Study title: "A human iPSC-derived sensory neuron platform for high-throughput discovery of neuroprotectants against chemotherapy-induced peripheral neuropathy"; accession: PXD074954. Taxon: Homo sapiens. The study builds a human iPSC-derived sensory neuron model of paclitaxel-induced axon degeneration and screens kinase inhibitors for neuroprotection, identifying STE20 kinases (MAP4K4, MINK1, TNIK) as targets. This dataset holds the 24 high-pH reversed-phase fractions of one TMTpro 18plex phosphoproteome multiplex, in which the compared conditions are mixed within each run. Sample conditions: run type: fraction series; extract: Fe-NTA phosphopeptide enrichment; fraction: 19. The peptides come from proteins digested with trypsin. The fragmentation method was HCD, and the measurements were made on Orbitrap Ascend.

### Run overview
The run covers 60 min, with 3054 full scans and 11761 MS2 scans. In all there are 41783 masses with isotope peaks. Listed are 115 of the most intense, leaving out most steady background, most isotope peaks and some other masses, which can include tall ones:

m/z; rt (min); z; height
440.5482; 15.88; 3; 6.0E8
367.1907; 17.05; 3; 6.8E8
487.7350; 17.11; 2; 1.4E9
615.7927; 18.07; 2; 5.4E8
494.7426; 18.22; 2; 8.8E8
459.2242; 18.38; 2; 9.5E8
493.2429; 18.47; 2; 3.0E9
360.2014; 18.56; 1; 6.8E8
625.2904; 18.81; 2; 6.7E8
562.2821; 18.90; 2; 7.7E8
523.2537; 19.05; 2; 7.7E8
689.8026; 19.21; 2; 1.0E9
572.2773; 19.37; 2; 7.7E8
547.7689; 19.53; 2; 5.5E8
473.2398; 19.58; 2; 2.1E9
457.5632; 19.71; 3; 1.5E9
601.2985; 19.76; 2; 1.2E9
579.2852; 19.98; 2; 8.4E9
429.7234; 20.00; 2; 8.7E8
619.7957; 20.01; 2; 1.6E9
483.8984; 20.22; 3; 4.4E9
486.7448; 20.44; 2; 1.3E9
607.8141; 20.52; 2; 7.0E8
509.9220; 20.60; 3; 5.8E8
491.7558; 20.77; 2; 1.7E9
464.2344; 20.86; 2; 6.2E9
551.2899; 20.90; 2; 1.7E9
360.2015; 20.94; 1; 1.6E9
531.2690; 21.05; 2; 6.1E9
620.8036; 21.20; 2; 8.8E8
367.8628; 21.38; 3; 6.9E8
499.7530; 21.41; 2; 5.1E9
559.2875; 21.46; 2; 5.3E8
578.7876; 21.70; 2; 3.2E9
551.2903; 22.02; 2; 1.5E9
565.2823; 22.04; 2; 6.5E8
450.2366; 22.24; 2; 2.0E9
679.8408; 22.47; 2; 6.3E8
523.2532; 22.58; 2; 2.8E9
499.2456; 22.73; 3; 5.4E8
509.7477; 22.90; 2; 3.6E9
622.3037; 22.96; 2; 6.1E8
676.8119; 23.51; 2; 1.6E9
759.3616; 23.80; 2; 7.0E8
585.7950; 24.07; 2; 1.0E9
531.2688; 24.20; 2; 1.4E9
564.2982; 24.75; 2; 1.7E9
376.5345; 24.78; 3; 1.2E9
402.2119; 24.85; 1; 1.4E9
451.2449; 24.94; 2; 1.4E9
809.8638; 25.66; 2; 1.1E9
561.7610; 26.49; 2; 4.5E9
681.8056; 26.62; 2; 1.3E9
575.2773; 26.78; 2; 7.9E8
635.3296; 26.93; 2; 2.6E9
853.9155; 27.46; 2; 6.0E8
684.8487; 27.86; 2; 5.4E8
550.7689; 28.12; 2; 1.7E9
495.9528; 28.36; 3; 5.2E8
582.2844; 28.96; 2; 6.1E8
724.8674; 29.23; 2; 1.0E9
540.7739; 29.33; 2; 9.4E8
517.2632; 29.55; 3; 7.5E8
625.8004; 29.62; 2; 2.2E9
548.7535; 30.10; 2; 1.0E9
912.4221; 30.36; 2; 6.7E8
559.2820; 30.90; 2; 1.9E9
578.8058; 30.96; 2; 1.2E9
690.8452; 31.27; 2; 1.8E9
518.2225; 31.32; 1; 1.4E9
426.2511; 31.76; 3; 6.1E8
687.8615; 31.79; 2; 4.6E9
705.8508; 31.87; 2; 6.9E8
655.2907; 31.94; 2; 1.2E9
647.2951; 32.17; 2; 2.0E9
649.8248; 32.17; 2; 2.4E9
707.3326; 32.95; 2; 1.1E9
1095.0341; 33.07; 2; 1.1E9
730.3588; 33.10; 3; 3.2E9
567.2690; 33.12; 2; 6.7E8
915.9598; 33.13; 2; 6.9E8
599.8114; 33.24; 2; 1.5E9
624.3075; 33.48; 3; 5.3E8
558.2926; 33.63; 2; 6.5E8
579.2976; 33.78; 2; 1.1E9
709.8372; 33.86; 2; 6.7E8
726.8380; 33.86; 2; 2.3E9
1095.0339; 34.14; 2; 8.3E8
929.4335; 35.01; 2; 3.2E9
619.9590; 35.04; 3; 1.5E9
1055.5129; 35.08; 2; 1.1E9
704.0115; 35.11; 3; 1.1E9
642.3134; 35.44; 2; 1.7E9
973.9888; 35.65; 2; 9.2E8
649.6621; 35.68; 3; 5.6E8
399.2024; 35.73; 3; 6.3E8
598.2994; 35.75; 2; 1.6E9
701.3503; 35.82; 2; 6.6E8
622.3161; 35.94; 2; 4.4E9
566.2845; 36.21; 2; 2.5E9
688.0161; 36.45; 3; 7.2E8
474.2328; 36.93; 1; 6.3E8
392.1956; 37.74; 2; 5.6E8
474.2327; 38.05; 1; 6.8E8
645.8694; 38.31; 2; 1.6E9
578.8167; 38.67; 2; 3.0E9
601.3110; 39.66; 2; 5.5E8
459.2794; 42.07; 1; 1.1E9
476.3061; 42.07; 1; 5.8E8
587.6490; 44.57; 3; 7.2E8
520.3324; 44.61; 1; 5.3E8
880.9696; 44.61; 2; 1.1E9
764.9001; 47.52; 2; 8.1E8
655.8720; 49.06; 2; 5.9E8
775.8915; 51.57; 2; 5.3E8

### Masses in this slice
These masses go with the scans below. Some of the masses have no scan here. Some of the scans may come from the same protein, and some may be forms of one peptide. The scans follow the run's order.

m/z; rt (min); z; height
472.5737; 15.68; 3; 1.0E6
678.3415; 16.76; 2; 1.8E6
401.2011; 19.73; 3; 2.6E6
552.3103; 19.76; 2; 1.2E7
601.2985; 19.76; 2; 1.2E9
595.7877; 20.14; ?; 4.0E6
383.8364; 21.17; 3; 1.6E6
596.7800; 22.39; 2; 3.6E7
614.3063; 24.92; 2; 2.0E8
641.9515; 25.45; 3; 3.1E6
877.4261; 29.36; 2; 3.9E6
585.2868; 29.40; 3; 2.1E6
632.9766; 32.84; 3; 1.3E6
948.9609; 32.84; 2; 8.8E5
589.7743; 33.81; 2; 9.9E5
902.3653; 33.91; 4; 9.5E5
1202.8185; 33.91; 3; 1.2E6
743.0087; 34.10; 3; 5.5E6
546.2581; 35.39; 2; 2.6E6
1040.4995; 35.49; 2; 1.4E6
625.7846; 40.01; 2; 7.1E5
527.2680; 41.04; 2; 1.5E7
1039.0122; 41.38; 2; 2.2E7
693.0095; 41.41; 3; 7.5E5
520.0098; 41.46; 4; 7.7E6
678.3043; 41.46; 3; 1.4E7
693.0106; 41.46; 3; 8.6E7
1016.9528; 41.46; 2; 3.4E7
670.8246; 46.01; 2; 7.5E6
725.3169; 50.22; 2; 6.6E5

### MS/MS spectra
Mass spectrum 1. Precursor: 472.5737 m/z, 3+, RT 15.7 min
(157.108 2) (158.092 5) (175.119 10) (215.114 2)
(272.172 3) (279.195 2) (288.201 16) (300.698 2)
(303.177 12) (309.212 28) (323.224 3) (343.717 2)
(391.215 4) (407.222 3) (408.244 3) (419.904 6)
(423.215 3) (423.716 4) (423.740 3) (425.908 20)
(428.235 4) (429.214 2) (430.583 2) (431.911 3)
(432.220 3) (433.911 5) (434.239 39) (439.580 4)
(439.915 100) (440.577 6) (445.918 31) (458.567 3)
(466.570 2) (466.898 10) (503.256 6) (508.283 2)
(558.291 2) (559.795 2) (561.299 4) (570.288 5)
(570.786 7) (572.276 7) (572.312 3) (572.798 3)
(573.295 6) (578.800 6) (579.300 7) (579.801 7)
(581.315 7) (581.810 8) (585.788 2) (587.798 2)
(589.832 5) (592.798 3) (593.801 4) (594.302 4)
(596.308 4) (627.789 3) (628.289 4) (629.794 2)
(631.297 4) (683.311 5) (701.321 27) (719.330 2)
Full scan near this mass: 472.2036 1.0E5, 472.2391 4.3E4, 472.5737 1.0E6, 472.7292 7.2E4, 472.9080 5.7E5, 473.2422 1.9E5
Best match: [TMTpro]-RRES[Phospho]AEAGR
Certainty: very strong, 99%
From: Ankyrin repeat domain-containing protein 11 (ANKRD11, Q6UB99)
Ions assigned: 157.108 = y1-H2O, 158.092 = y1-NH3, 175.119 = y1, 215.114 = y2-NH3, 300.698 = b2-NH3++, 303.177 = y3, 309.212 = b2++, 408.244 = b4-H3PO4++, 429.214 = y8-H3PO4++, 432.220 = y4, 439.915 = precursor-H3PO4+++, 466.570 = precursor-H2O+++, 466.898 = precursor-NH3+++, 503.256 = y5, 508.283 = b6-H3PO4++, 572.276 = y6-H3PO4, 572.312 = b8-H3PO4++, 701.321 = y7-H3PO4

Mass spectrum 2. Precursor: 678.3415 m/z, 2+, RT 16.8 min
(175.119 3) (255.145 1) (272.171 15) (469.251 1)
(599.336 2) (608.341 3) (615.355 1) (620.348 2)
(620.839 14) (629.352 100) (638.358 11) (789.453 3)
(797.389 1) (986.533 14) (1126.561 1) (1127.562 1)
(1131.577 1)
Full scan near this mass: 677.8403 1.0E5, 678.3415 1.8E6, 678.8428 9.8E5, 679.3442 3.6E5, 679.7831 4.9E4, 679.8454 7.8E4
Best match: [TMTpro]-RAQEQS[Phospho]PR
Certainty: very strong, 99%
From: Cytokine-like nuclear factor N-PAC (GLYR1, Q49A26)
Ions assigned: 175.119 = y1, 255.145 = y2-NH3, 272.171 = y2, 469.251 = y4-H3PO4, 629.352 = precursor-H3PO4++, 789.453 = b4, 797.389 = y7-H3PO4, 986.533 = b6-H3PO4

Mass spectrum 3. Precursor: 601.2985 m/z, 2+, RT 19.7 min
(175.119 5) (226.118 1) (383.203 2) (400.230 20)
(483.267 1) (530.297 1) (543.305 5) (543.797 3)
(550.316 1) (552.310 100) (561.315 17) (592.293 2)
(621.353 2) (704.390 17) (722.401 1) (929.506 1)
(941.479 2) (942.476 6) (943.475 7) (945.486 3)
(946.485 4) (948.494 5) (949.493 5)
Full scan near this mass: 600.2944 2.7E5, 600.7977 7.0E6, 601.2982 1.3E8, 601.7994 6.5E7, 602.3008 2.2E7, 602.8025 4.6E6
Best match: [TMTpro]-SGTAT[Phospho]PQR
Certainty: very strong, 99%
From: 5'-AMP-activated protein kinase catalytic subunit alpha-1 (PRKAA1, Q13131)
Ions assigned: 175.119 = y1, 226.118 = PQ internal, 383.203 = y3-NH3, 400.230 = y3, 483.267 = y4-H3PO4, 550.316 = b3, 552.310 = precursor-H3PO4++, 592.293 = precursor-H2O++, 621.353 = b4, 704.390 = b5-H3PO4, 929.506 = b7-H3PO4

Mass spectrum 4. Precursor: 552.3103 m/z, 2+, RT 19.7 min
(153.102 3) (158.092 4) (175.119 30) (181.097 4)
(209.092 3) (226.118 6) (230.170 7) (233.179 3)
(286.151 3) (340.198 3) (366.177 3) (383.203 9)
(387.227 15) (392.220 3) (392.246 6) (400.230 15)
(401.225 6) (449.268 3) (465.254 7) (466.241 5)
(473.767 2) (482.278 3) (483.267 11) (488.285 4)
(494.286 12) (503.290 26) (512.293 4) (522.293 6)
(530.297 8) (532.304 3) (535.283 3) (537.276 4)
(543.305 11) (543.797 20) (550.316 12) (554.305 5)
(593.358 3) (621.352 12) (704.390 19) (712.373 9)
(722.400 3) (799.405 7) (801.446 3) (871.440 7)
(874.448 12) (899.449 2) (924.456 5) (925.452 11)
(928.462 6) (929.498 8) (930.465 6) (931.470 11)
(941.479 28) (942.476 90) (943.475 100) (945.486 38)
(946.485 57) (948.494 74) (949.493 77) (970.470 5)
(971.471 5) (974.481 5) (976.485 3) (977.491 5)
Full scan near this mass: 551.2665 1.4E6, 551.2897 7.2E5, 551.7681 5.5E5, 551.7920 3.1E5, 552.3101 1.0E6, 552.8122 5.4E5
Relative to scan 3, the neutral mass is about 97.98 Da lighter. Shared peaks include scan 3's b3, b4, y1 and y3.
Best match: [TMTpro]-SGTAT[Dehydrated]PQR
Certainty: strong, 90%
From: 5'-AMP-activated protein kinase catalytic subunit alpha-1 (PRKAA1, Q13131)
Ions assigned: 158.092 = y1-NH3, 175.119 = y1, 286.151 = y2-NH3, 383.203 = y3-NH3, 392.246 = b1, 400.230 = y3, 449.268 = b2, 465.254 = y4-H2O, 466.241 = y4-NH3, 483.267 = y4, 532.304 = b3-H2O, 537.276 = y5-NH3, 543.305 = precursor-H2O++, 543.797 = precursor-NH3++, 550.316 = b3, 554.305 = y5, 593.358 = a4, 621.352 = b4, 704.390 = b5, 712.373 = y7, 801.446 = b6, 929.498 = b7

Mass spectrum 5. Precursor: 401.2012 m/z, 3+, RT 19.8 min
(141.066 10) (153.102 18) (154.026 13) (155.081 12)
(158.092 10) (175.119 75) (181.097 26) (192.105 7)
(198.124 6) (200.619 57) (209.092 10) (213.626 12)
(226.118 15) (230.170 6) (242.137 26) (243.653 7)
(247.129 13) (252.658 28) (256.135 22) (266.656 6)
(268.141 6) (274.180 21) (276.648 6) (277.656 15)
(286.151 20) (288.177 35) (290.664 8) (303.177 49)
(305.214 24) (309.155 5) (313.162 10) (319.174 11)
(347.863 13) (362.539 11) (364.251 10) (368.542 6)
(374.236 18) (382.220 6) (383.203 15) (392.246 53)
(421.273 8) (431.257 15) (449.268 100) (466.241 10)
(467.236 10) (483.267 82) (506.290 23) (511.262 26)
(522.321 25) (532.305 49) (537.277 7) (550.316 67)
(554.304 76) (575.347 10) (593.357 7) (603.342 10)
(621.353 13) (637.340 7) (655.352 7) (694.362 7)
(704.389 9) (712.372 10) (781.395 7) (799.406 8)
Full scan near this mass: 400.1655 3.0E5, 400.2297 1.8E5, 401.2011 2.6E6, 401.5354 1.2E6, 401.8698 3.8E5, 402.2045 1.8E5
Same neutral mass as scan 3, at another charge and at about the same time. Shared peaks include that scan's b3, b4 and y1.
Best match: [TMTpro]-SGTAT[Phospho]PQR
Certainty: very strong, 99%
From: 5'-AMP-activated protein kinase catalytic subunit alpha-1 (PRKAA1, Q13131)
Ions assigned: 158.092 = y1-NH3, 175.119 = y1, 192.105 = y3-NH3++, 198.124 = PQ-CO internal, 200.619 = y3++, 226.118 = PQ internal, 242.137 = y4-H3PO4++, 277.656 = y5-H3PO4++, 286.151 = y2-NH3, 303.177 = y2, 305.214 = cleaved tag, 364.251 = a1, 368.542 = precursor-H3PO4+++, 382.220 = y3-H2O, 383.203 = y3-NH3, 392.246 = b1, 421.273 = a2, 431.257 = b2-H2O, 449.268 = b2, 483.267 = y4-H3PO4, 522.321 = a3, 532.305 = b3-H2O, 550.316 = b3, 554.304 = y5-H3PO4, 593.357 = a4, 603.342 = b4-H2O, 621.353 = b4, 655.352 = y6-H3PO4, 704.389 = b5-H3PO4, 712.372 = y7-H3PO4

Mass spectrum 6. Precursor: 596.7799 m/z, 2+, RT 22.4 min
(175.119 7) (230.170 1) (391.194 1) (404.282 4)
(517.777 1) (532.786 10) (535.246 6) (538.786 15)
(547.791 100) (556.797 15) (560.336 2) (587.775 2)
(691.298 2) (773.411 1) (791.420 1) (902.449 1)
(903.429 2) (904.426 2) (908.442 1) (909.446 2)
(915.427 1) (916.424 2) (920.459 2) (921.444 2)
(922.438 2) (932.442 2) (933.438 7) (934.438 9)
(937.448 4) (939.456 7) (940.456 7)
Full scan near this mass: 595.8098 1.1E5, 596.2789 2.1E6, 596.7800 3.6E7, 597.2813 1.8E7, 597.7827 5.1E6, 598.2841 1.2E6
Best match: [TMTpro]-VSS[Phospho]GSSER
Certainty: weak, 60%
Alternatives: [TMTpro]-VS[Phospho]SGSSER (very weak, 35%)
From: Cytokine-like nuclear factor N-PAC (GLYR1, Q49A26)
Ions assigned (first sequence): 175.119 = y1, 391.194 = y3, 404.282 = b1, 535.246 = y5, 547.791 = precursor-H3PO4++, 560.336 = b3-H3PO4, 587.775 = precursor-H2O++, 691.298 = y7-H3PO4, 791.420 = b6-H3PO4, 920.459 = b7-H3PO4

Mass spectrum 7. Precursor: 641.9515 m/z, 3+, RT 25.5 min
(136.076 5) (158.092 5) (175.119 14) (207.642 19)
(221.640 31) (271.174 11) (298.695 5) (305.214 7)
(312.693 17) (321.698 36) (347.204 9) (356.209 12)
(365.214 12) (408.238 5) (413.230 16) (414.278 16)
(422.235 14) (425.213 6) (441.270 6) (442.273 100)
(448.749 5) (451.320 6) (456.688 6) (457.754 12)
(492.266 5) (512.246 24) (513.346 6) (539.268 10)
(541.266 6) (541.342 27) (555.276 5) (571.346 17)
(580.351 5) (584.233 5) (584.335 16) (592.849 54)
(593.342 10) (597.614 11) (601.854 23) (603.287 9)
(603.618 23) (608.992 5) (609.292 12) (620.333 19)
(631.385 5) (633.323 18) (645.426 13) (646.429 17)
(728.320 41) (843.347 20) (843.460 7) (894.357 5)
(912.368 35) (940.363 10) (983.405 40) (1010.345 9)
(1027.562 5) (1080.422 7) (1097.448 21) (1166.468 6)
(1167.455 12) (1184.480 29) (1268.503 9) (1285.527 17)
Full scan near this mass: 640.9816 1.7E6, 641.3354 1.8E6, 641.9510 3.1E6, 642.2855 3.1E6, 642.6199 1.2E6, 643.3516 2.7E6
Best match: [TMTpro]-HVTSNAS[Phospho]DSESSYR
Certainty: very strong, 99%
From: Disks large homolog 1 (DLG1, Q12959)
Ions assigned: 136.076 = immonium Y, 158.092 = y1-NH3, 175.119 = y1, 221.640 = b1++, 271.174 = b2++, 305.214 = cleaved tag, 312.693 = b3-H2O++, 321.698 = b3++, 356.209 = b4-H2O++, 365.214 = b4++, 413.230 = b5-H2O++, 414.278 = a1, 422.235 = b5++, 425.213 = y3, 442.273 = b1, 448.749 = b6-H2O++, 456.688 = y8-H3PO4++, 457.754 = b6++, 492.266 = b7-H3PO4++, 512.246 = y4, 513.346 = a2, 541.342 = b2, 609.292 = precursor-H3PO4+++, 728.320 = y6, 843.347 = y7, 843.460 = b5, 912.368 = y8-H3PO4, 983.405 = y9-H3PO4, 1010.345 = y8, 1097.448 = y10-H3PO4, 1184.480 = y11-H3PO4, 1285.527 = y12-H3PO4

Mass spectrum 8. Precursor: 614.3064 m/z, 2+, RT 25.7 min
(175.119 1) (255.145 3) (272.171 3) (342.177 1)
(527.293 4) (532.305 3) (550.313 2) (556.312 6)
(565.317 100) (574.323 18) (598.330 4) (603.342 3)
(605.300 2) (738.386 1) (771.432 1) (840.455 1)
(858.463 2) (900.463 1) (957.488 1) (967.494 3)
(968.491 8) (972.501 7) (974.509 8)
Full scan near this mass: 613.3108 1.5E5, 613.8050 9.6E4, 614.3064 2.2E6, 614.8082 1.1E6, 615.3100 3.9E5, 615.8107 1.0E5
Best match: [TMTpro]-SAS[Phospho]APASPR
Certainty: weak, 60%
Alternatives: [TMTpro]-S[Phospho]ASAPASPR (weak, 40%)
From: Catenin delta-2 (CTNND2, Q9UQB3)
Ions assigned (first sequence): 175.119 = y1, 255.145 = y2-NH3, 272.171 = y2, 342.177 = y3-NH3, 527.293 = y5, 532.305 = b3-H3PO4, 565.317 = precursor-H3PO4++, 598.330 = y6, 603.342 = b4-H3PO4, 605.300 = precursor-H2O++, 738.386 = y8-H3PO4, 771.432 = b6-H3PO4, 858.463 = b7-H3PO4

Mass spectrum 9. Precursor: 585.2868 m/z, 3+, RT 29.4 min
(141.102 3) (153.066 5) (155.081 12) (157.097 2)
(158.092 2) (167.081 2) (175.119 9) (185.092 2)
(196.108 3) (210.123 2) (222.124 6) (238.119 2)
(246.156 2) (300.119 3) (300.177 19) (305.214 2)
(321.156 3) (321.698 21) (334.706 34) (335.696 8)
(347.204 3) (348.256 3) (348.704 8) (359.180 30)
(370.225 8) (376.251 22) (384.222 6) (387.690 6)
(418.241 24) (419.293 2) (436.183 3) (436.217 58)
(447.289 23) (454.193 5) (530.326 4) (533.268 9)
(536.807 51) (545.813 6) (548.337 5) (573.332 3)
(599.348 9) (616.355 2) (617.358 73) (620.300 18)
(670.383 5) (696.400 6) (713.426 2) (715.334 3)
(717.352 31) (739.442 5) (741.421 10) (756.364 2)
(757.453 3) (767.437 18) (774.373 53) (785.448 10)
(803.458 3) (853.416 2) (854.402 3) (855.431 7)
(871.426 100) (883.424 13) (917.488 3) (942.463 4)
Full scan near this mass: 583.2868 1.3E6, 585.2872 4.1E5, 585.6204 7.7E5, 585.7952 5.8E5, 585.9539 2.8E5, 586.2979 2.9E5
Best match: [TMTpro]-AATS[Phospho]PAPGPSDATAR
Certainty: very strong, 98%
From: Zinc finger CCCH domain-containing protein 3 (ZC3H3, Q8IXZ2)
Ions assigned: 155.081 = PG internal, 157.097 = PS-CO internal, 158.092 = y1-NH3, 167.081 = PS-H2O internal, 175.119 = y1, 185.092 = PS internal, 246.156 = y2, 300.119 = PSD internal, 305.214 = cleaved tag, 347.204 = y3, 348.256 = a1, 359.180 = y7++, 376.251 = b1, 387.690 = y8++, 418.241 = y4, 419.293 = a2, 436.217 = y9++, 447.289 = b2, 454.193 = PGPSD internal, 530.326 = b3-H2O, 533.268 = y5, 548.337 = b3, 617.358 = b4-H3PO4, 620.300 = y6, 715.334 = b4, 717.352 = y7, 756.364 = y8-H2O, 774.373 = y8, 785.448 = b6-H3PO4, 853.416 = y9-H2O, 854.402 = y9-NH3, 855.431 = a6, 871.426 = y9, 883.424 = b6, 942.463 = y10

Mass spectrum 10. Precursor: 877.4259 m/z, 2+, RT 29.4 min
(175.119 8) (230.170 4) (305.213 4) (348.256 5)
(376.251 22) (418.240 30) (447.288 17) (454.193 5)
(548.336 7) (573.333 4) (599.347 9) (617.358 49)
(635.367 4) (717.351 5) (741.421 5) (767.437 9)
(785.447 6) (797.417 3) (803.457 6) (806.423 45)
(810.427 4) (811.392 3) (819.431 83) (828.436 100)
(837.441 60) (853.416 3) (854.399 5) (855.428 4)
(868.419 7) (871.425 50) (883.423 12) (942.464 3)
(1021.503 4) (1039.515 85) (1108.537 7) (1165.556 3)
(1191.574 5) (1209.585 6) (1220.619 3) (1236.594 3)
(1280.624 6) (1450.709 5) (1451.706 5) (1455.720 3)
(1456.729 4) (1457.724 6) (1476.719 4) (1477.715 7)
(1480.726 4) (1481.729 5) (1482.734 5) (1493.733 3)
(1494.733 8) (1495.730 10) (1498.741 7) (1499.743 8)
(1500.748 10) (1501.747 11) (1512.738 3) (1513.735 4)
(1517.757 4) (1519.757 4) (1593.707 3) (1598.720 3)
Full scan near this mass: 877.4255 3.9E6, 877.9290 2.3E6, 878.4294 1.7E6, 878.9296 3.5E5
Same neutral mass as scan 9, in a different charge state and at about the same time. The peaks in common include that scan's b2, b3, b6, y1, y4, y7, y9 and y10.
Best match: [TMTpro]-AATS[Phospho]PAPGPSDATAR
Certainty: very strong, 99%
From: Zinc finger CCCH domain-containing protein 3 (ZC3H3, Q8IXZ2)
Ions assigned: 175.119 = y1, 305.213 = cleaved tag, 348.256 = a1, 376.251 = b1, 418.240 = y4, 447.288 = b2, 454.193 = PGPSD internal, 548.336 = b3, 617.358 = b4-H3PO4, 717.351 = y7, 785.447 = b6-H3PO4, 828.436 = precursor-H3PO4++, 853.416 = y9-H2O, 854.399 = y9-NH3, 855.428 = a6, 868.419 = precursor-H2O++, 871.425 = y9, 883.423 = b6, 942.464 = y10, 1021.503 = y11-H2O, 1039.515 = y11, 1108.537 = y12-H3PO4, 1209.585 = y13-H3PO4, 1280.624 = y14-H3PO4

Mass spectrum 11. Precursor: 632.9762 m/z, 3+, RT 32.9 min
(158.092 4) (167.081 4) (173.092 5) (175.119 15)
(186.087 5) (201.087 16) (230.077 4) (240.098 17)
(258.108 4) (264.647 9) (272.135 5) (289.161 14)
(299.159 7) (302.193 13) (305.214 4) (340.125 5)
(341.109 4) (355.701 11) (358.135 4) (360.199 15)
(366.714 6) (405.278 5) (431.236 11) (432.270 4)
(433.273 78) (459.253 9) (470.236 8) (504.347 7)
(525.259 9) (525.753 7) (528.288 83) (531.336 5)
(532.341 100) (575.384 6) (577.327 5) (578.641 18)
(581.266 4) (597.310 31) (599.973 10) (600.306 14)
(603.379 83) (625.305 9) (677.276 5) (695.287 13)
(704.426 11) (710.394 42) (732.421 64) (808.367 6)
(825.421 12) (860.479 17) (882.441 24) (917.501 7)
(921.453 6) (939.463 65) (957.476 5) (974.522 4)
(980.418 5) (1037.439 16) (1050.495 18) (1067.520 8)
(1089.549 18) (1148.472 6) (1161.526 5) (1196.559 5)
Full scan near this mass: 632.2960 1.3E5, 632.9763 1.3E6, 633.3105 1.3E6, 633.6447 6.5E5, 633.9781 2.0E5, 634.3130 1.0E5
Best match: [TMTpro]-QVAEQGGDLS[Phospho]PAANR
Certainty: very strong, 99%
From: Serine/threonine-protein kinase 10 (STK10, O94804)
Ions assigned: 158.092 = y1-NH3, 173.092 = AE-CO internal, 175.119 = y1, 186.087 = QG internal, 201.087 = AE internal, 230.077 = GGD internal, 240.098 = EQ-H2O internal, 258.108 = EQ internal, 264.647 = y5++, 272.135 = y2-NH3, 289.161 = y2, 299.159 = y6-H3PO4++, 305.214 = cleaved tag, 355.701 = y7-H3PO4++, 358.135 = QGGD internal, 360.199 = y3, 405.278 = a1, 431.236 = y4, 433.273 = b1, 470.236 = y10-H3PO4++, 504.347 = a2, 528.288 = y5, 532.341 = b2, 575.384 = a3, 597.310 = y6-H3PO4, 603.379 = b3, 677.276 = y6-H2O, 695.287 = y6, 704.426 = a4, 710.394 = y7-H3PO4, 732.421 = b4, 808.367 = y7, 825.421 = y8-H3PO4, 860.479 = b5, 882.441 = y9-H3PO4, 917.501 = b6, 939.463 = y10-H3PO4, 974.522 = b7, 980.418 = y9, 1037.439 = y10, 1067.520 = y11-H3PO4, 1089.549 = b8, 1148.472 = y11-NH3, 1196.559 = y12-H3PO4

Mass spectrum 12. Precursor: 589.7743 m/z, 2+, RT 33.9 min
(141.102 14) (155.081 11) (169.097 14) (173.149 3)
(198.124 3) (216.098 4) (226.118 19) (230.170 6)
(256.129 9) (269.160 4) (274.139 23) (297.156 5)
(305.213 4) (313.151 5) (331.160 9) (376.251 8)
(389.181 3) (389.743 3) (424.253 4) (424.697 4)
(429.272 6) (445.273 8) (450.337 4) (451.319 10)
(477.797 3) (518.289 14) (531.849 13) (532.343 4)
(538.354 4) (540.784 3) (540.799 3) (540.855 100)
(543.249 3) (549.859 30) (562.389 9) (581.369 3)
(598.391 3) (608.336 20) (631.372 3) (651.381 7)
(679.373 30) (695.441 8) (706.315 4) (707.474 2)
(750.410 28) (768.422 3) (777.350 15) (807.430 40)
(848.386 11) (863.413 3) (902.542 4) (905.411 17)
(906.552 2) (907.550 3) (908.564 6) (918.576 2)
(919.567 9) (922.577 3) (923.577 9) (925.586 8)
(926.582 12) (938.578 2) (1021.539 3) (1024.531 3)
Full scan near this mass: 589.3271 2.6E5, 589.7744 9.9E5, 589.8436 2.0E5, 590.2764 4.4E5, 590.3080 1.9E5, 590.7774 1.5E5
Best match: [TMTpro]-AS[Phospho]YAAGPAS
Certainty: very strong, 99%
From: Catenin delta-2 (CTNND2, Q9UQB3)
Ions assigned: 226.118 = AGP internal, 256.129 = y3-H2O, 274.139 = y3, 297.156 = AAGP internal, 305.213 = cleaved tag, 313.151 = y4-H2O, 331.160 = y4, 376.251 = b1, 445.273 = b2-H3PO4, 540.784 = precursor-H3PO4++, 543.249 = b2, 608.336 = b3-H3PO4, 679.373 = b4-H3PO4, 706.315 = b3, 750.410 = b5-H3PO4, 777.350 = b4, 807.430 = b6-H3PO4, 848.386 = b5, 905.411 = b6

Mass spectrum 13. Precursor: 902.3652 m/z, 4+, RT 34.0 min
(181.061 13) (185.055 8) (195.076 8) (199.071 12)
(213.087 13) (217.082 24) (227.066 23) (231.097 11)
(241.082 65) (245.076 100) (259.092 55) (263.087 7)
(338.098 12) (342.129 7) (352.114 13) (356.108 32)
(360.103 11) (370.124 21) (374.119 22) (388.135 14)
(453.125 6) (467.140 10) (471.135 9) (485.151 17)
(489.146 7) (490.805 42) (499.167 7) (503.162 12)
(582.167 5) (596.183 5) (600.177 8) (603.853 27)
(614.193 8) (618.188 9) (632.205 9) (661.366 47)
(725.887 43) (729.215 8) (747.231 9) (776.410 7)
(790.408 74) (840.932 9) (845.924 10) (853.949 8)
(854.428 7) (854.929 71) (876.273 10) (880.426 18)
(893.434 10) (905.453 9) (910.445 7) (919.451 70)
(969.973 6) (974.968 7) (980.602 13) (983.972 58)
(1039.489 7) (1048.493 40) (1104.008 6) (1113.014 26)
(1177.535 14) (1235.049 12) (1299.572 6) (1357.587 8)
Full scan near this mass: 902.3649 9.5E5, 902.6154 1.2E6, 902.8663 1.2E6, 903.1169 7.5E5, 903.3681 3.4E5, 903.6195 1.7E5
Best match: [TMTpro]-K[TMTpro]NEPEDEEEEEEEEDEDEEEEDED
Certainty: very strong, 99%
From: High mobility group protein B2 (HMGB2, P26583)
Ions assigned: 231.097 = EE-CO internal, 241.082 = EE-H2O internal, 245.076 = y2-H2O, 259.092 = EE internal, 263.087 = y2, 342.129 = PED internal, 356.108 = EDE-H2O internal, 360.103 = y3-H2O, 370.124 = EEE-H2O internal, 374.119 = EDE internal, 388.135 = EEE internal, 489.146 = y4-H2O, 490.805 = b3++, 503.162 = EDEE internal, 603.853 = b5++, 618.188 = y5-H2O, 661.366 = b6++, 725.887 = b7++, 747.231 = y6-H2O, 790.408 = b8++, 845.924 = b9-H2O++, 854.929 = b9++, 876.273 = y7-H2O, 910.445 = b10-H2O++, 919.451 = b10++, 974.968 = b11-H2O++, 980.602 = b3, 983.972 = b11++, 1039.489 = b12-H2O++, 1048.493 = b12++, 1104.008 = b13-H2O++, 1113.014 = b13++, 1177.535 = b14++, 1235.049 = b15++, 1299.572 = b16++

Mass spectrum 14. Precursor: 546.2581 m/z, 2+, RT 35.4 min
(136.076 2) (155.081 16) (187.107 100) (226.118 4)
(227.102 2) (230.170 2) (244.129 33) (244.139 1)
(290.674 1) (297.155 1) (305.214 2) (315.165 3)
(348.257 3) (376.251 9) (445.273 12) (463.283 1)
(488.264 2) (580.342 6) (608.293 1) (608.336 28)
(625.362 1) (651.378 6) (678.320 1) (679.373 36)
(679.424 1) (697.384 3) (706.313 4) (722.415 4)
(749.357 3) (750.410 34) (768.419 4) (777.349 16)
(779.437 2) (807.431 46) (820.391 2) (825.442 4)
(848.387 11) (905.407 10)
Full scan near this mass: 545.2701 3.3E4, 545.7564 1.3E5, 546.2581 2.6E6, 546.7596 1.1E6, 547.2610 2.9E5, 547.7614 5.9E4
Compared with scan 12, this peptide measures about 87.03 Da lighter. Recurring here: scan 12's b1, b3, b4, b5 and b6. Moved by the same mass: that scan's y3 to 187.107 (y2 here), y4 to 244.129 (y3 here).
Best match: [TMTpro]-AS[Phospho]YAAGPA
Certainty: very strong, 99%
From: Catenin delta-2 (CTNND2, Q9UQB3)
Ions assigned: 136.076 = immonium Y, 155.081 = GP internal, 187.107 = y2, 226.118 = y3-H2O, 244.129 = y3, 297.155 = y4-H2O, 305.214 = cleaved tag, 315.165 = y4, 348.257 = a1, 376.251 = b1, 445.273 = b2-H3PO4, 608.336 = b3-H3PO4, 678.320 = a3, 679.373 = b4-H3PO4, 706.313 = b3, 749.357 = a4, 750.410 = b5-H3PO4, 777.349 = b4, 807.431 = b6-H3PO4, 820.391 = a5, 848.387 = b5, 905.407 = b6

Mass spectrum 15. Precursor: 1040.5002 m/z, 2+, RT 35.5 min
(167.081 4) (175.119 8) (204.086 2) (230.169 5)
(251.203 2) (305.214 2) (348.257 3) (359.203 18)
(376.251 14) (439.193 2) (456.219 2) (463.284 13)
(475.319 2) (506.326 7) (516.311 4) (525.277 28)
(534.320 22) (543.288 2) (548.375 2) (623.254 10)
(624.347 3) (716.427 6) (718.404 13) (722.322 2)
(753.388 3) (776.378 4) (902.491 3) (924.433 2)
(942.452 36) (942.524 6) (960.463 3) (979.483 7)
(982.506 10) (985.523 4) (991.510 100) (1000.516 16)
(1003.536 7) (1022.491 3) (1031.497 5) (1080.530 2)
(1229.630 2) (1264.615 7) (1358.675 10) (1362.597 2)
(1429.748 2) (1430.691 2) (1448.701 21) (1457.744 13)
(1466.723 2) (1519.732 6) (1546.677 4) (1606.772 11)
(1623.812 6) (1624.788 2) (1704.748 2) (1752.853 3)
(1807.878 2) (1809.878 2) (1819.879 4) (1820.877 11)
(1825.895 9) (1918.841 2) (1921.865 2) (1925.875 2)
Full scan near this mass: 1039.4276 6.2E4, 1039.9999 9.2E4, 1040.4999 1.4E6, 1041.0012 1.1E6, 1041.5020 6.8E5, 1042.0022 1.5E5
Best match: [TMTpro]-ASAPSPSTPEEVPS[Phospho]PSR
Certainty: very strong, 99%
From: Zinc finger protein with KRAB and SCAN domains 2 (ZKSCAN2, Q63HK3)
Ions assigned: 175.119 = y1, 305.214 = cleaved tag, 348.257 = a1, 359.203 = y3, 376.251 = b1, 463.284 = b2, 506.326 = a3, 516.311 = b3-H2O, 525.277 = y5-H3PO4, 534.320 = b3, 623.254 = y5, 624.347 = y6-H3PO4, 718.404 = b5, 722.322 = y6, 753.388 = y7-H3PO4, 902.491 = b7, 979.483 = y9-H3PO4, 985.523 = b8-H2O, 991.510 = precursor-H3PO4++, 1003.536 = b8, 1031.497 = precursor-H2O++, 1080.530 = y10-H3PO4, 1229.630 = b10, 1264.615 = y12-H3PO4, 1358.675 = b11, 1362.597 = y12, 1429.748 = a12, 1448.701 = y14-H3PO4, 1457.744 = b12, 1519.732 = y15-H3PO4, 1546.677 = y14, 1606.772 = y16-H3PO4, 1623.812 = b14-H3PO4, 1704.748 = y16

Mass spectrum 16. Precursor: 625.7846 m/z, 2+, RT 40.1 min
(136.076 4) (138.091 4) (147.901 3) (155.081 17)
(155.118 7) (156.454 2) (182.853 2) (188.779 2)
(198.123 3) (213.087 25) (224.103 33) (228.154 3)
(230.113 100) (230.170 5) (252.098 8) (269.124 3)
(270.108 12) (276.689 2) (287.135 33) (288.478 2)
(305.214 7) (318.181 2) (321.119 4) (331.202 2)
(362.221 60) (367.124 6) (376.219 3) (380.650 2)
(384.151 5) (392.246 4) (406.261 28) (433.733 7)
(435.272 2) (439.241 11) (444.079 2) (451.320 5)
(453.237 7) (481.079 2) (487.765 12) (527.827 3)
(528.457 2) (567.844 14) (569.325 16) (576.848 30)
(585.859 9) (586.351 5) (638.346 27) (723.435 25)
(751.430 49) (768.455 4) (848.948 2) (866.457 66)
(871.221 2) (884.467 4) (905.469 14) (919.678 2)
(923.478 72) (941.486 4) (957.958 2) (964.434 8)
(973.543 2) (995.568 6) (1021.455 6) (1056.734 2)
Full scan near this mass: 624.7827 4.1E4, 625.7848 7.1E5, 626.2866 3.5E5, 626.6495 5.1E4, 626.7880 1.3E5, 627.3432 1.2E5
Best match: [TMTpro]-TYS[Phospho]IDGPN
Certainty: very strong, 99%
From: Erbin (ERBIN, Q96RT1)
Ions assigned: 136.076 = immonium Y, 155.081 = GP internal, 213.087 = y2-NH3, 230.113 = y2, 269.124 = y3-H2O, 270.108 = y3-NH3, 287.135 = y3, 305.214 = cleaved tag, 384.151 = y4-H2O, 406.261 = b1, 569.325 = b2, 638.346 = b3-H3PO4, 751.430 = b4-H3PO4, 866.457 = b5-H3PO4, 923.478 = b6-H3PO4, 964.434 = b5, 1021.455 = b6

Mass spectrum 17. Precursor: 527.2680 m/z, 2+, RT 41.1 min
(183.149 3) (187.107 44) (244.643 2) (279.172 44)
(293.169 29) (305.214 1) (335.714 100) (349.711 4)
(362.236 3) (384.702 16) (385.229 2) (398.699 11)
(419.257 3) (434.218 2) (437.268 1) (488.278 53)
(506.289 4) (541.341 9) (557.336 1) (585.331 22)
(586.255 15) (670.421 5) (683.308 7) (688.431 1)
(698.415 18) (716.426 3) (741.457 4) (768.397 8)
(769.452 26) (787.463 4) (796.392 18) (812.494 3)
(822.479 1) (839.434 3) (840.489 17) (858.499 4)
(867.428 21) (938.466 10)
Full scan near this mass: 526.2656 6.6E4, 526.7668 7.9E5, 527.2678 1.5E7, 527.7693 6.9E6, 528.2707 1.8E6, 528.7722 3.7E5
Best match: [TMTpro]-GGS[Phospho]PLAAP
Certainty: very strong, 99%
From: Catenin delta-2 (CTNND2, Q9UQB3)
Ions assigned: 187.107 = y2, 305.214 = cleaved tag, 362.236 = b1, 419.257 = b2, 488.278 = b3-H3PO4, 585.331 = b4-H3PO4, 586.255 = b3, 683.308 = b4, 698.415 = b5-H3PO4, 768.397 = a5, 769.452 = b6-H3PO4, 796.392 = b5, 839.434 = a6, 840.489 = b7-H3PO4, 867.428 = b6, 938.466 = b7

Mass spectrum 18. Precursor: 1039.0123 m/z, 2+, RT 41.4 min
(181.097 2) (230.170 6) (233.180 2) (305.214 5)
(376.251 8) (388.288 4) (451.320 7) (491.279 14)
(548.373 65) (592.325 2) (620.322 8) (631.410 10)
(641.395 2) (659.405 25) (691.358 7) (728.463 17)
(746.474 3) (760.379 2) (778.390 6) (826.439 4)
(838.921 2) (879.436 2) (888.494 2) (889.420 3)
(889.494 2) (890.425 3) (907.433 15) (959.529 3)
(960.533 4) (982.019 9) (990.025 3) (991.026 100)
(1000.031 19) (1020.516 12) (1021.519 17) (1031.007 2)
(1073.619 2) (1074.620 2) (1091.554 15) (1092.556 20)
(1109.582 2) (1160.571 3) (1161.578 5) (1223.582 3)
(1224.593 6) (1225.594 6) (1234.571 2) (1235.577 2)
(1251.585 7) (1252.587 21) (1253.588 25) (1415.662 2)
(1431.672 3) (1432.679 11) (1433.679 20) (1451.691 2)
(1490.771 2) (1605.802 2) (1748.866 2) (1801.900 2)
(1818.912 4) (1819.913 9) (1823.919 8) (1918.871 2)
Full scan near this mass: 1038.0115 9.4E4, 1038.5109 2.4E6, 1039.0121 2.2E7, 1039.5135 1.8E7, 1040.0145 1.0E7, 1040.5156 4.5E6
Best match: [TMTpro]-ADEASELAC[Carbamidomethyl]PT[Phospho]PK[TMTpro]
Certainty: very strong, 99%
From: Fatty acid synthase (FASN, P49327)
Ions assigned: 305.214 = cleaved tag, 376.251 = b1, 451.320 = y1, 491.279 = b2, 548.373 = y2, 592.325 = a3, 620.322 = b3, 631.410 = y3-H3PO4, 691.358 = b4, 728.463 = y4-H3PO4, 760.379 = b5-H2O, 778.390 = b5, 826.439 = y4, 879.436 = a6, 888.494 = y5-H3PO4, 889.420 = b6-H2O, 889.494 = y5-H3PO4 isotope, 907.433 = b6, 959.529 = y6-H3PO4, 960.533 = y6-H3PO4 isotope, 990.025 = precursor-H3PO4++, 1020.516 = b7, 1091.554 = b8, 1223.582 = a9, 1251.585 = b9, 1431.672 = b11-H3PO4

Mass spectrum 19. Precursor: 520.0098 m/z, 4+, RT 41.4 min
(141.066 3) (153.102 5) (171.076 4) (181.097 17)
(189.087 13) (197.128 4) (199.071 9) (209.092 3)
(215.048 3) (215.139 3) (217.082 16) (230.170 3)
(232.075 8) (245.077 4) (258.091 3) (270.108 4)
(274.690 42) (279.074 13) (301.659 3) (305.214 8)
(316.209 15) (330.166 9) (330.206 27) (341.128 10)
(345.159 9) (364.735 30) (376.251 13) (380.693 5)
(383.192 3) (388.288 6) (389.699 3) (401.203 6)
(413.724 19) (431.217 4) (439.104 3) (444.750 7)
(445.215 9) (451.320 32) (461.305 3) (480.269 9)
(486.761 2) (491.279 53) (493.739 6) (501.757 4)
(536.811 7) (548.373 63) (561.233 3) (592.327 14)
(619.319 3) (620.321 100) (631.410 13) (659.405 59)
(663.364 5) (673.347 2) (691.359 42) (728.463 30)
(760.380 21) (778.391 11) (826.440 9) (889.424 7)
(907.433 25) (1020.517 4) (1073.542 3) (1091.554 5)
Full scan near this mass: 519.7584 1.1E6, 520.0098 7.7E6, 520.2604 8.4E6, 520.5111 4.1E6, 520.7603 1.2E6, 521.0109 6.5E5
Same neutral mass as scan 18, in a different charge state and at about the same time. The peaks in common include scan 18's b4, b5, b6, b7, b8, y1, y2 and y4.
Best match: [TMTpro]-ADEASELAC[Carbamidomethyl]PT[Phospho]PK[TMTpro]
Certainty: very strong, 99%
From: Fatty acid synthase (FASN, P49327)
Ions assigned: 189.087 = SE-CO internal, 199.071 = SE-H2O internal, 217.082 = SE internal, 232.075 = AC[Carbamidomethyl] internal, 245.077 = DE internal, 258.091 = C[Carbamidomethyl]P internal, 274.690 = y2++, 279.074 = PT[Phospho] internal, 305.214 = cleaved tag, 316.209 = y3-H3PO4++, 330.166 = SEL internal, 345.159 = LAC[Carbamidomethyl] internal, 364.735 = y4-H3PO4++, 376.251 = b1, 401.203 = ASEL internal, 413.724 = y4++, 439.104 = C[Carbamidomethyl]PT[Phospho] internal, 444.750 = y5-H3PO4++, 451.320 = y1, 480.269 = y6-H3PO4++, 491.279 = b2, 493.739 = y5++, 536.811 = y7-H3PO4++, 548.373 = y2, 592.327 = a3, 620.321 = b3, 631.410 = y3-H3PO4, 663.364 = a4, 673.347 = b4-H2O, 691.359 = b4, 728.463 = y4-H3PO4, 760.380 = b5-H2O, 778.391 = b5, 826.440 = y4, 889.424 = b6-H2O, 907.433 = b6, 1020.517 = b7, 1073.542 = b8-H2O, 1091.554 = b8

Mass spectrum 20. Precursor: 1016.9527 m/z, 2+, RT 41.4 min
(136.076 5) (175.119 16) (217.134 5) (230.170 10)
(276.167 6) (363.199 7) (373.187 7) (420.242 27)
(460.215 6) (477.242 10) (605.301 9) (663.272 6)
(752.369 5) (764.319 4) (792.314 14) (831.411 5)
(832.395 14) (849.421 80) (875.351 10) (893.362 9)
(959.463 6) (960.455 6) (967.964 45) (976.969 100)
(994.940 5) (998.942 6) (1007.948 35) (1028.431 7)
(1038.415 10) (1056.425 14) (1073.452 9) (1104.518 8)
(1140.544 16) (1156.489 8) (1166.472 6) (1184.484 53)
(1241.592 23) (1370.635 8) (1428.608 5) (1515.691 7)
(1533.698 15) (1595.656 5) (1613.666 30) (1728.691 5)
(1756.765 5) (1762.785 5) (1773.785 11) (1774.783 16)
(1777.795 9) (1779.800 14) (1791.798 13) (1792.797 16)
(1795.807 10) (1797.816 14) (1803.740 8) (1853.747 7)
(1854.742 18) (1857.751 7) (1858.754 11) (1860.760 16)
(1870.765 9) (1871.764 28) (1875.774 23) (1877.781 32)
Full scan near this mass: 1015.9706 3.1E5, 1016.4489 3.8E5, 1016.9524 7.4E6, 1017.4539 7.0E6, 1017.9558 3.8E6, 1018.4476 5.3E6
Best match: [TMTpro]-DY[Phospho]ETYQPFQNSTR
Certainty: very strong, 99%
From: Catenin delta-2 (CTNND2, Q9UQB3)
Ions assigned: 136.076 = immonium Y, 175.119 = y1, 276.167 = y2, 363.199 = y3, 373.187 = QPF internal, 420.242 = b1, 460.215 = y4-NH3, 477.242 = y4, 605.301 = y5, 663.272 = b2, 752.369 = y6, 764.319 = a3, 792.314 = b3, 831.411 = y7-H2O, 832.395 = y7-NH3, 849.421 = y7, 875.351 = b4-H2O, 893.362 = b4, 959.463 = y8-H2O, 960.455 = y8-NH3, 967.964 = precursor-H3PO4++, 1007.948 = precursor-H2O++, 1028.431 = a5, 1038.415 = b5-H2O, 1056.425 = b5, 1140.544 = y9, 1156.489 = a6, 1166.472 = b6-H2O, 1184.484 = b6, 1241.592 = y10, 1370.635 = y11, 1428.608 = b8, 1595.656 = y12-H2O, 1613.666 = y12

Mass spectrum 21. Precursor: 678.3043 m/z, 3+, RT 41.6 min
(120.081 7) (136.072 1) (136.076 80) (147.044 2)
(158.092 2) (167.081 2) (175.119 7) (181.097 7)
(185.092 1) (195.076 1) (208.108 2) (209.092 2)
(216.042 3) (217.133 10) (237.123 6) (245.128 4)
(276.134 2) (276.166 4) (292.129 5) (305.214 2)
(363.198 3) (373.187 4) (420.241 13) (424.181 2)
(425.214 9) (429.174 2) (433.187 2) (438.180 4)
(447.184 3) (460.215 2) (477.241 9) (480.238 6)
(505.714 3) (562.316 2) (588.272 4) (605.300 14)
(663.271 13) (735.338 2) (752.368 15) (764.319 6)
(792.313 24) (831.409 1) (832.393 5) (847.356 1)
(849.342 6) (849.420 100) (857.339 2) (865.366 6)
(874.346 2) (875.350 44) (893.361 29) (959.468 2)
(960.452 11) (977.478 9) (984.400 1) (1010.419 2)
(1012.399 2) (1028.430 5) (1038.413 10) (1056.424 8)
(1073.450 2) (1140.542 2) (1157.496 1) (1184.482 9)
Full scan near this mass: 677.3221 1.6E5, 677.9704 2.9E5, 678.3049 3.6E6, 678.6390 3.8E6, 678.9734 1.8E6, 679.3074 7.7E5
The same neutral mass as scan 20, in a different charge state and at about the same time. Shared peaks include that scan's y1, y2, y3, y4, y5, y6, y7 and y9.
Best match: [TMTpro]-DY[Phospho]ETYQPFQNSTR
Certainty: very strong, 99%
From: Catenin delta-2 (CTNND2, Q9UQB3)
Ions assigned: 120.081 = immonium F, 136.076 = immonium Y, 158.092 = y1-NH3, 175.119 = y1, 216.042 = immonium Y(ph), 217.133 = PF-CO internal, 245.128 = PF internal, 276.134 = FQ internal, 276.166 = y2, 292.129 = YQ internal, 305.214 = cleaved tag, 363.198 = y3, 373.187 = QPF internal, 420.241 = b1, 425.214 = y7++, 460.215 = y4-NH3, 477.241 = y4, 480.238 = y8-H2O++, 588.272 = y5-NH3, 605.300 = y5, 663.271 = b2, 735.338 = y6-NH3, 752.368 = y6, 764.319 = a3, 792.313 = b3, 831.409 = y7-H2O, 832.393 = y7-NH3, 849.420 = y7, 865.366 = a4, 875.350 = b4-H2O, 893.361 = b4, 959.468 = y8-H2O, 960.452 = y8-NH3, 977.478 = y8, 1028.430 = a5, 1038.413 = b5-H2O, 1056.424 = b5, 1140.542 = y9, 1184.482 = b6

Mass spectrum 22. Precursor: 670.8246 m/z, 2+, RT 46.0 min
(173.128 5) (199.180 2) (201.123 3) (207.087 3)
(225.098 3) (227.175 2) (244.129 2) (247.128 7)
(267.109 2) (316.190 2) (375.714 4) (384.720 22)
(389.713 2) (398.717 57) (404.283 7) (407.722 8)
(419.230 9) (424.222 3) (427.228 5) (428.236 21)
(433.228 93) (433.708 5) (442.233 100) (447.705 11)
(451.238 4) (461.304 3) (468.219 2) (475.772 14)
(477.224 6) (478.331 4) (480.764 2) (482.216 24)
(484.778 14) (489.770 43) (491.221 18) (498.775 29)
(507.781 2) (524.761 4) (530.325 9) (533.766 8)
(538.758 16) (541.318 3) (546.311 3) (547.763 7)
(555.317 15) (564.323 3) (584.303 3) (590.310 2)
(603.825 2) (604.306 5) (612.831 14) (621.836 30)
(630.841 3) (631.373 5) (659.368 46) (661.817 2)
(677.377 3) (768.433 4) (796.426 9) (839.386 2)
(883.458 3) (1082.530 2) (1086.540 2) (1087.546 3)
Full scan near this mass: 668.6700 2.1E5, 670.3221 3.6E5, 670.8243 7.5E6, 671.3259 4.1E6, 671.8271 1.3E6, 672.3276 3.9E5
Best match: [TMTpro]-VGS[Phospho]EHSLLD
Certainty: very strong, 99%
From: Erbin (ERBIN, Q96RT1)
Ions assigned: 173.128 = SL-CO internal, 199.180 = LL-CO internal, 201.123 = SL internal, 207.087 = HS-H2O internal, 225.098 = HS internal, 227.175 = LL internal, 247.128 = y2, 267.109 = EH internal, 398.717 = b5-H3PO4++, 404.283 = b1, 442.233 = b6-H3PO4++, 447.705 = b5++, 461.304 = b2, 482.216 = b6-H2O++, 491.221 = b6++, 498.775 = b7-H3PO4++, 530.325 = b3-H3PO4, 538.758 = b7-H2O++, 547.763 = b7++, 555.317 = b8-H3PO4++, 584.303 = y5, 604.306 = b8++, 621.836 = precursor-H3PO4++, 659.368 = b4-H3PO4, 661.817 = precursor-H2O++, 796.426 = b5-H3PO4, 839.386 = y8-H3PO4, 883.458 = b6-H3PO4

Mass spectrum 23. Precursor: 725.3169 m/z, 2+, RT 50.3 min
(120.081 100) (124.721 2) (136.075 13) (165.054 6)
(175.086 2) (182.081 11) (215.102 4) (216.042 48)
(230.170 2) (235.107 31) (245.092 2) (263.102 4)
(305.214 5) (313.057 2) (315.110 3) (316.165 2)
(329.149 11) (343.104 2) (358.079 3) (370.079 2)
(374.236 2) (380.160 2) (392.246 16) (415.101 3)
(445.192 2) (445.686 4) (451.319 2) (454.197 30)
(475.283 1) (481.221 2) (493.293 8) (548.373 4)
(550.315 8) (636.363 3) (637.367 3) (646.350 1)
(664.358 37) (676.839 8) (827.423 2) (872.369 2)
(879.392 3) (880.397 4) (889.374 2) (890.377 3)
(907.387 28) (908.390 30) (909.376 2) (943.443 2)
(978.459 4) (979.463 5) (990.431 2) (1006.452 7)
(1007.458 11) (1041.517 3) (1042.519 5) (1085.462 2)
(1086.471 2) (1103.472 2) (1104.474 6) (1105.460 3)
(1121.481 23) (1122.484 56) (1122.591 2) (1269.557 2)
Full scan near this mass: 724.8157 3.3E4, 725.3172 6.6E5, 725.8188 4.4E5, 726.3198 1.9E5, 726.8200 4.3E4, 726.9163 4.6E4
Best match: [TMTpro]-STGNY[Phospho]VDFY
Certainty: very strong, 99%
From: Catenin delta-2 (CTNND2, Q9UQB3)
Ions assigned: 120.081 = immonium F, 136.075 = immonium Y, 182.081 = y1, 215.102 = VD internal, 216.042 = immonium Y(ph), 235.107 = DF-CO internal, 263.102 = DF internal, 305.214 = cleaved tag, 315.110 = Y[Phospho]V-CO internal, 329.149 = y2, 343.104 = Y[Phospho]V internal, 358.079 = NY[Phospho] internal, 392.246 = b1, 415.101 = GNY[Phospho] internal, 475.283 = b2-H2O, 493.293 = b2, 550.315 = b3, 636.363 = a4, 646.350 = b4-H2O, 664.358 = b4, 879.392 = a5, 889.374 = b5-H2O, 907.387 = b5, 908.390 = b5 isotope, 978.459 = a6, 1006.452 = b6, 1103.472 = b7-H2O, 1121.481 = b7

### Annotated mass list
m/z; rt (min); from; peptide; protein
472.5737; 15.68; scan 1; [TMTpro]-RRES[Phospho]AEAGR; ANKRD11
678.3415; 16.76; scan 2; [TMTpro]-RAQEQS[Phospho]PR; GLYR1
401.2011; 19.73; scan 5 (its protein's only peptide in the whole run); [TMTpro]-SGTAT[Phospho]PQR; PRKAA1 (rests on one peptide)
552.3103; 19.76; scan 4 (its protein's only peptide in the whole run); [TMTpro]-SGTAT[Dehydrated]PQR; PRKAA1 (rests on one peptide)
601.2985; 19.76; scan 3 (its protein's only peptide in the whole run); [TMTpro]-SGTAT[Phospho]PQR; PRKAA1 (rests on one peptide)
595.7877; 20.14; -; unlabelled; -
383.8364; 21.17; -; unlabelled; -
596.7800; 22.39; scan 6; [TMTpro]-VSS[Phospho]GSSER (site uncertain); GLYR1
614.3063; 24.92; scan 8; [TMTpro]-SAS[Phospho]APASPR (site uncertain); CTNND2
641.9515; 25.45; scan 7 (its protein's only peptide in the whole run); [TMTpro]-HVTSNAS[Phospho]DSESSYR; DLG1 (rests on one peptide)
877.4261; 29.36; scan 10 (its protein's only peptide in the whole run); [TMTpro]-AATS[Phospho]PAPGPSDATAR; ZC3H3 (rests on one peptide)
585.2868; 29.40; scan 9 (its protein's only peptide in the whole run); [TMTpro]-AATS[Phospho]PAPGPSDATAR; ZC3H3 (rests on one peptide)
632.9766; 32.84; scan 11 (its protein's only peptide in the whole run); [TMTpro]-QVAEQGGDLS[Phospho]PAANR; STK10 (rests on one peptide)
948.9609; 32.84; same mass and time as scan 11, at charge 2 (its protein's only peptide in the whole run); [TMTpro]-QVAEQGGDLS[Phospho]PAANR; STK10 (rests on one peptide)
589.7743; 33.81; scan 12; [TMTpro]-AS[Phospho]YAAGPAS; CTNND2
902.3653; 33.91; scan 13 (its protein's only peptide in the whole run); [TMTpro]-K[TMTpro]NEPEDEEEEEEEEDEDEEEEDED; HMGB2 (rests on one peptide)
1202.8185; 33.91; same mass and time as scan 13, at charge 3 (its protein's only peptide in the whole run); [TMTpro]-K[TMTpro]NEPEDEEEEEEEEDEDEEEEDED; HMGB2 (rests on one peptide)
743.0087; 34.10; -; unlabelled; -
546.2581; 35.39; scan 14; [TMTpro]-AS[Phospho]YAAGPA; CTNND2
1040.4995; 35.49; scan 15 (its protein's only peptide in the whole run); [TMTpro]-ASAPSPSTPEEVPS[Phospho]PSR; ZKSCAN2 (rests on one peptide)
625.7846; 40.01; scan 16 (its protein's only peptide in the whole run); [TMTpro]-TYS[Phospho]IDGPN; ERBIN (rests on one peptide)
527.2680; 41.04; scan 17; [TMTpro]-GGS[Phospho]PLAAP; CTNND2
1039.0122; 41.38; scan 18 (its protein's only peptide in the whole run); [TMTpro]-ADEASELAC[Carbamidomethyl]PT[Phospho]PK[TMTpro]; FASN (rests on one peptide)
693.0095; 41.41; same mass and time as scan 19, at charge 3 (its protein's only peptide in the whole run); [TMTpro]-ADEASELAC[Carbamidomethyl]PT[Phospho]PK[TMTpro]; FASN (rests on one peptide)
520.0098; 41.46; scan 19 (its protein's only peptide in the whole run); [TMTpro]-ADEASELAC[Carbamidomethyl]PT[Phospho]PK[TMTpro]; FASN (rests on one peptide)
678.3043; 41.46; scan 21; [TMTpro]-DY[Phospho]ETYQPFQNSTR; CTNND2
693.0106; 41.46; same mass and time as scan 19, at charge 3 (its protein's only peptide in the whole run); [TMTpro]-ADEASELAC[Carbamidomethyl]PT[Phospho]PK[TMTpro]; FASN (rests on one peptide)
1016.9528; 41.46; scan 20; [TMTpro]-DY[Phospho]ETYQPFQNSTR; CTNND2
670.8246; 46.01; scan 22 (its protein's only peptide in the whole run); [TMTpro]-VGS[Phospho]EHSLLD; ERBIN (rests on one peptide)
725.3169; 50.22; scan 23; [TMTpro]-STGNY[Phospho]VDFY; CTNND2

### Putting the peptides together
- Scans 2 and 6: 2 peptides of Cytokine-like nuclear factor N-PAC (GLYR1, Q49A26). These scans cover residues 147-154 and 162-169 of its 553 residues.
- Scans 8, 12, 14, 17, 20, 21 and 23: 6 peptides of Catenin delta-2 (CTNND2, Q9UQB3). These scans cover residues 265-272, 489-497, 1070-1078, 1153-1165 and 1193-1201 of its 1225 residues.
- Scans 16 and 22: 2 peptides of Erbin (ERBIN, Q96RT1). These scans cover residues 1131-1138 and 1177-1185 of its 1412 residues.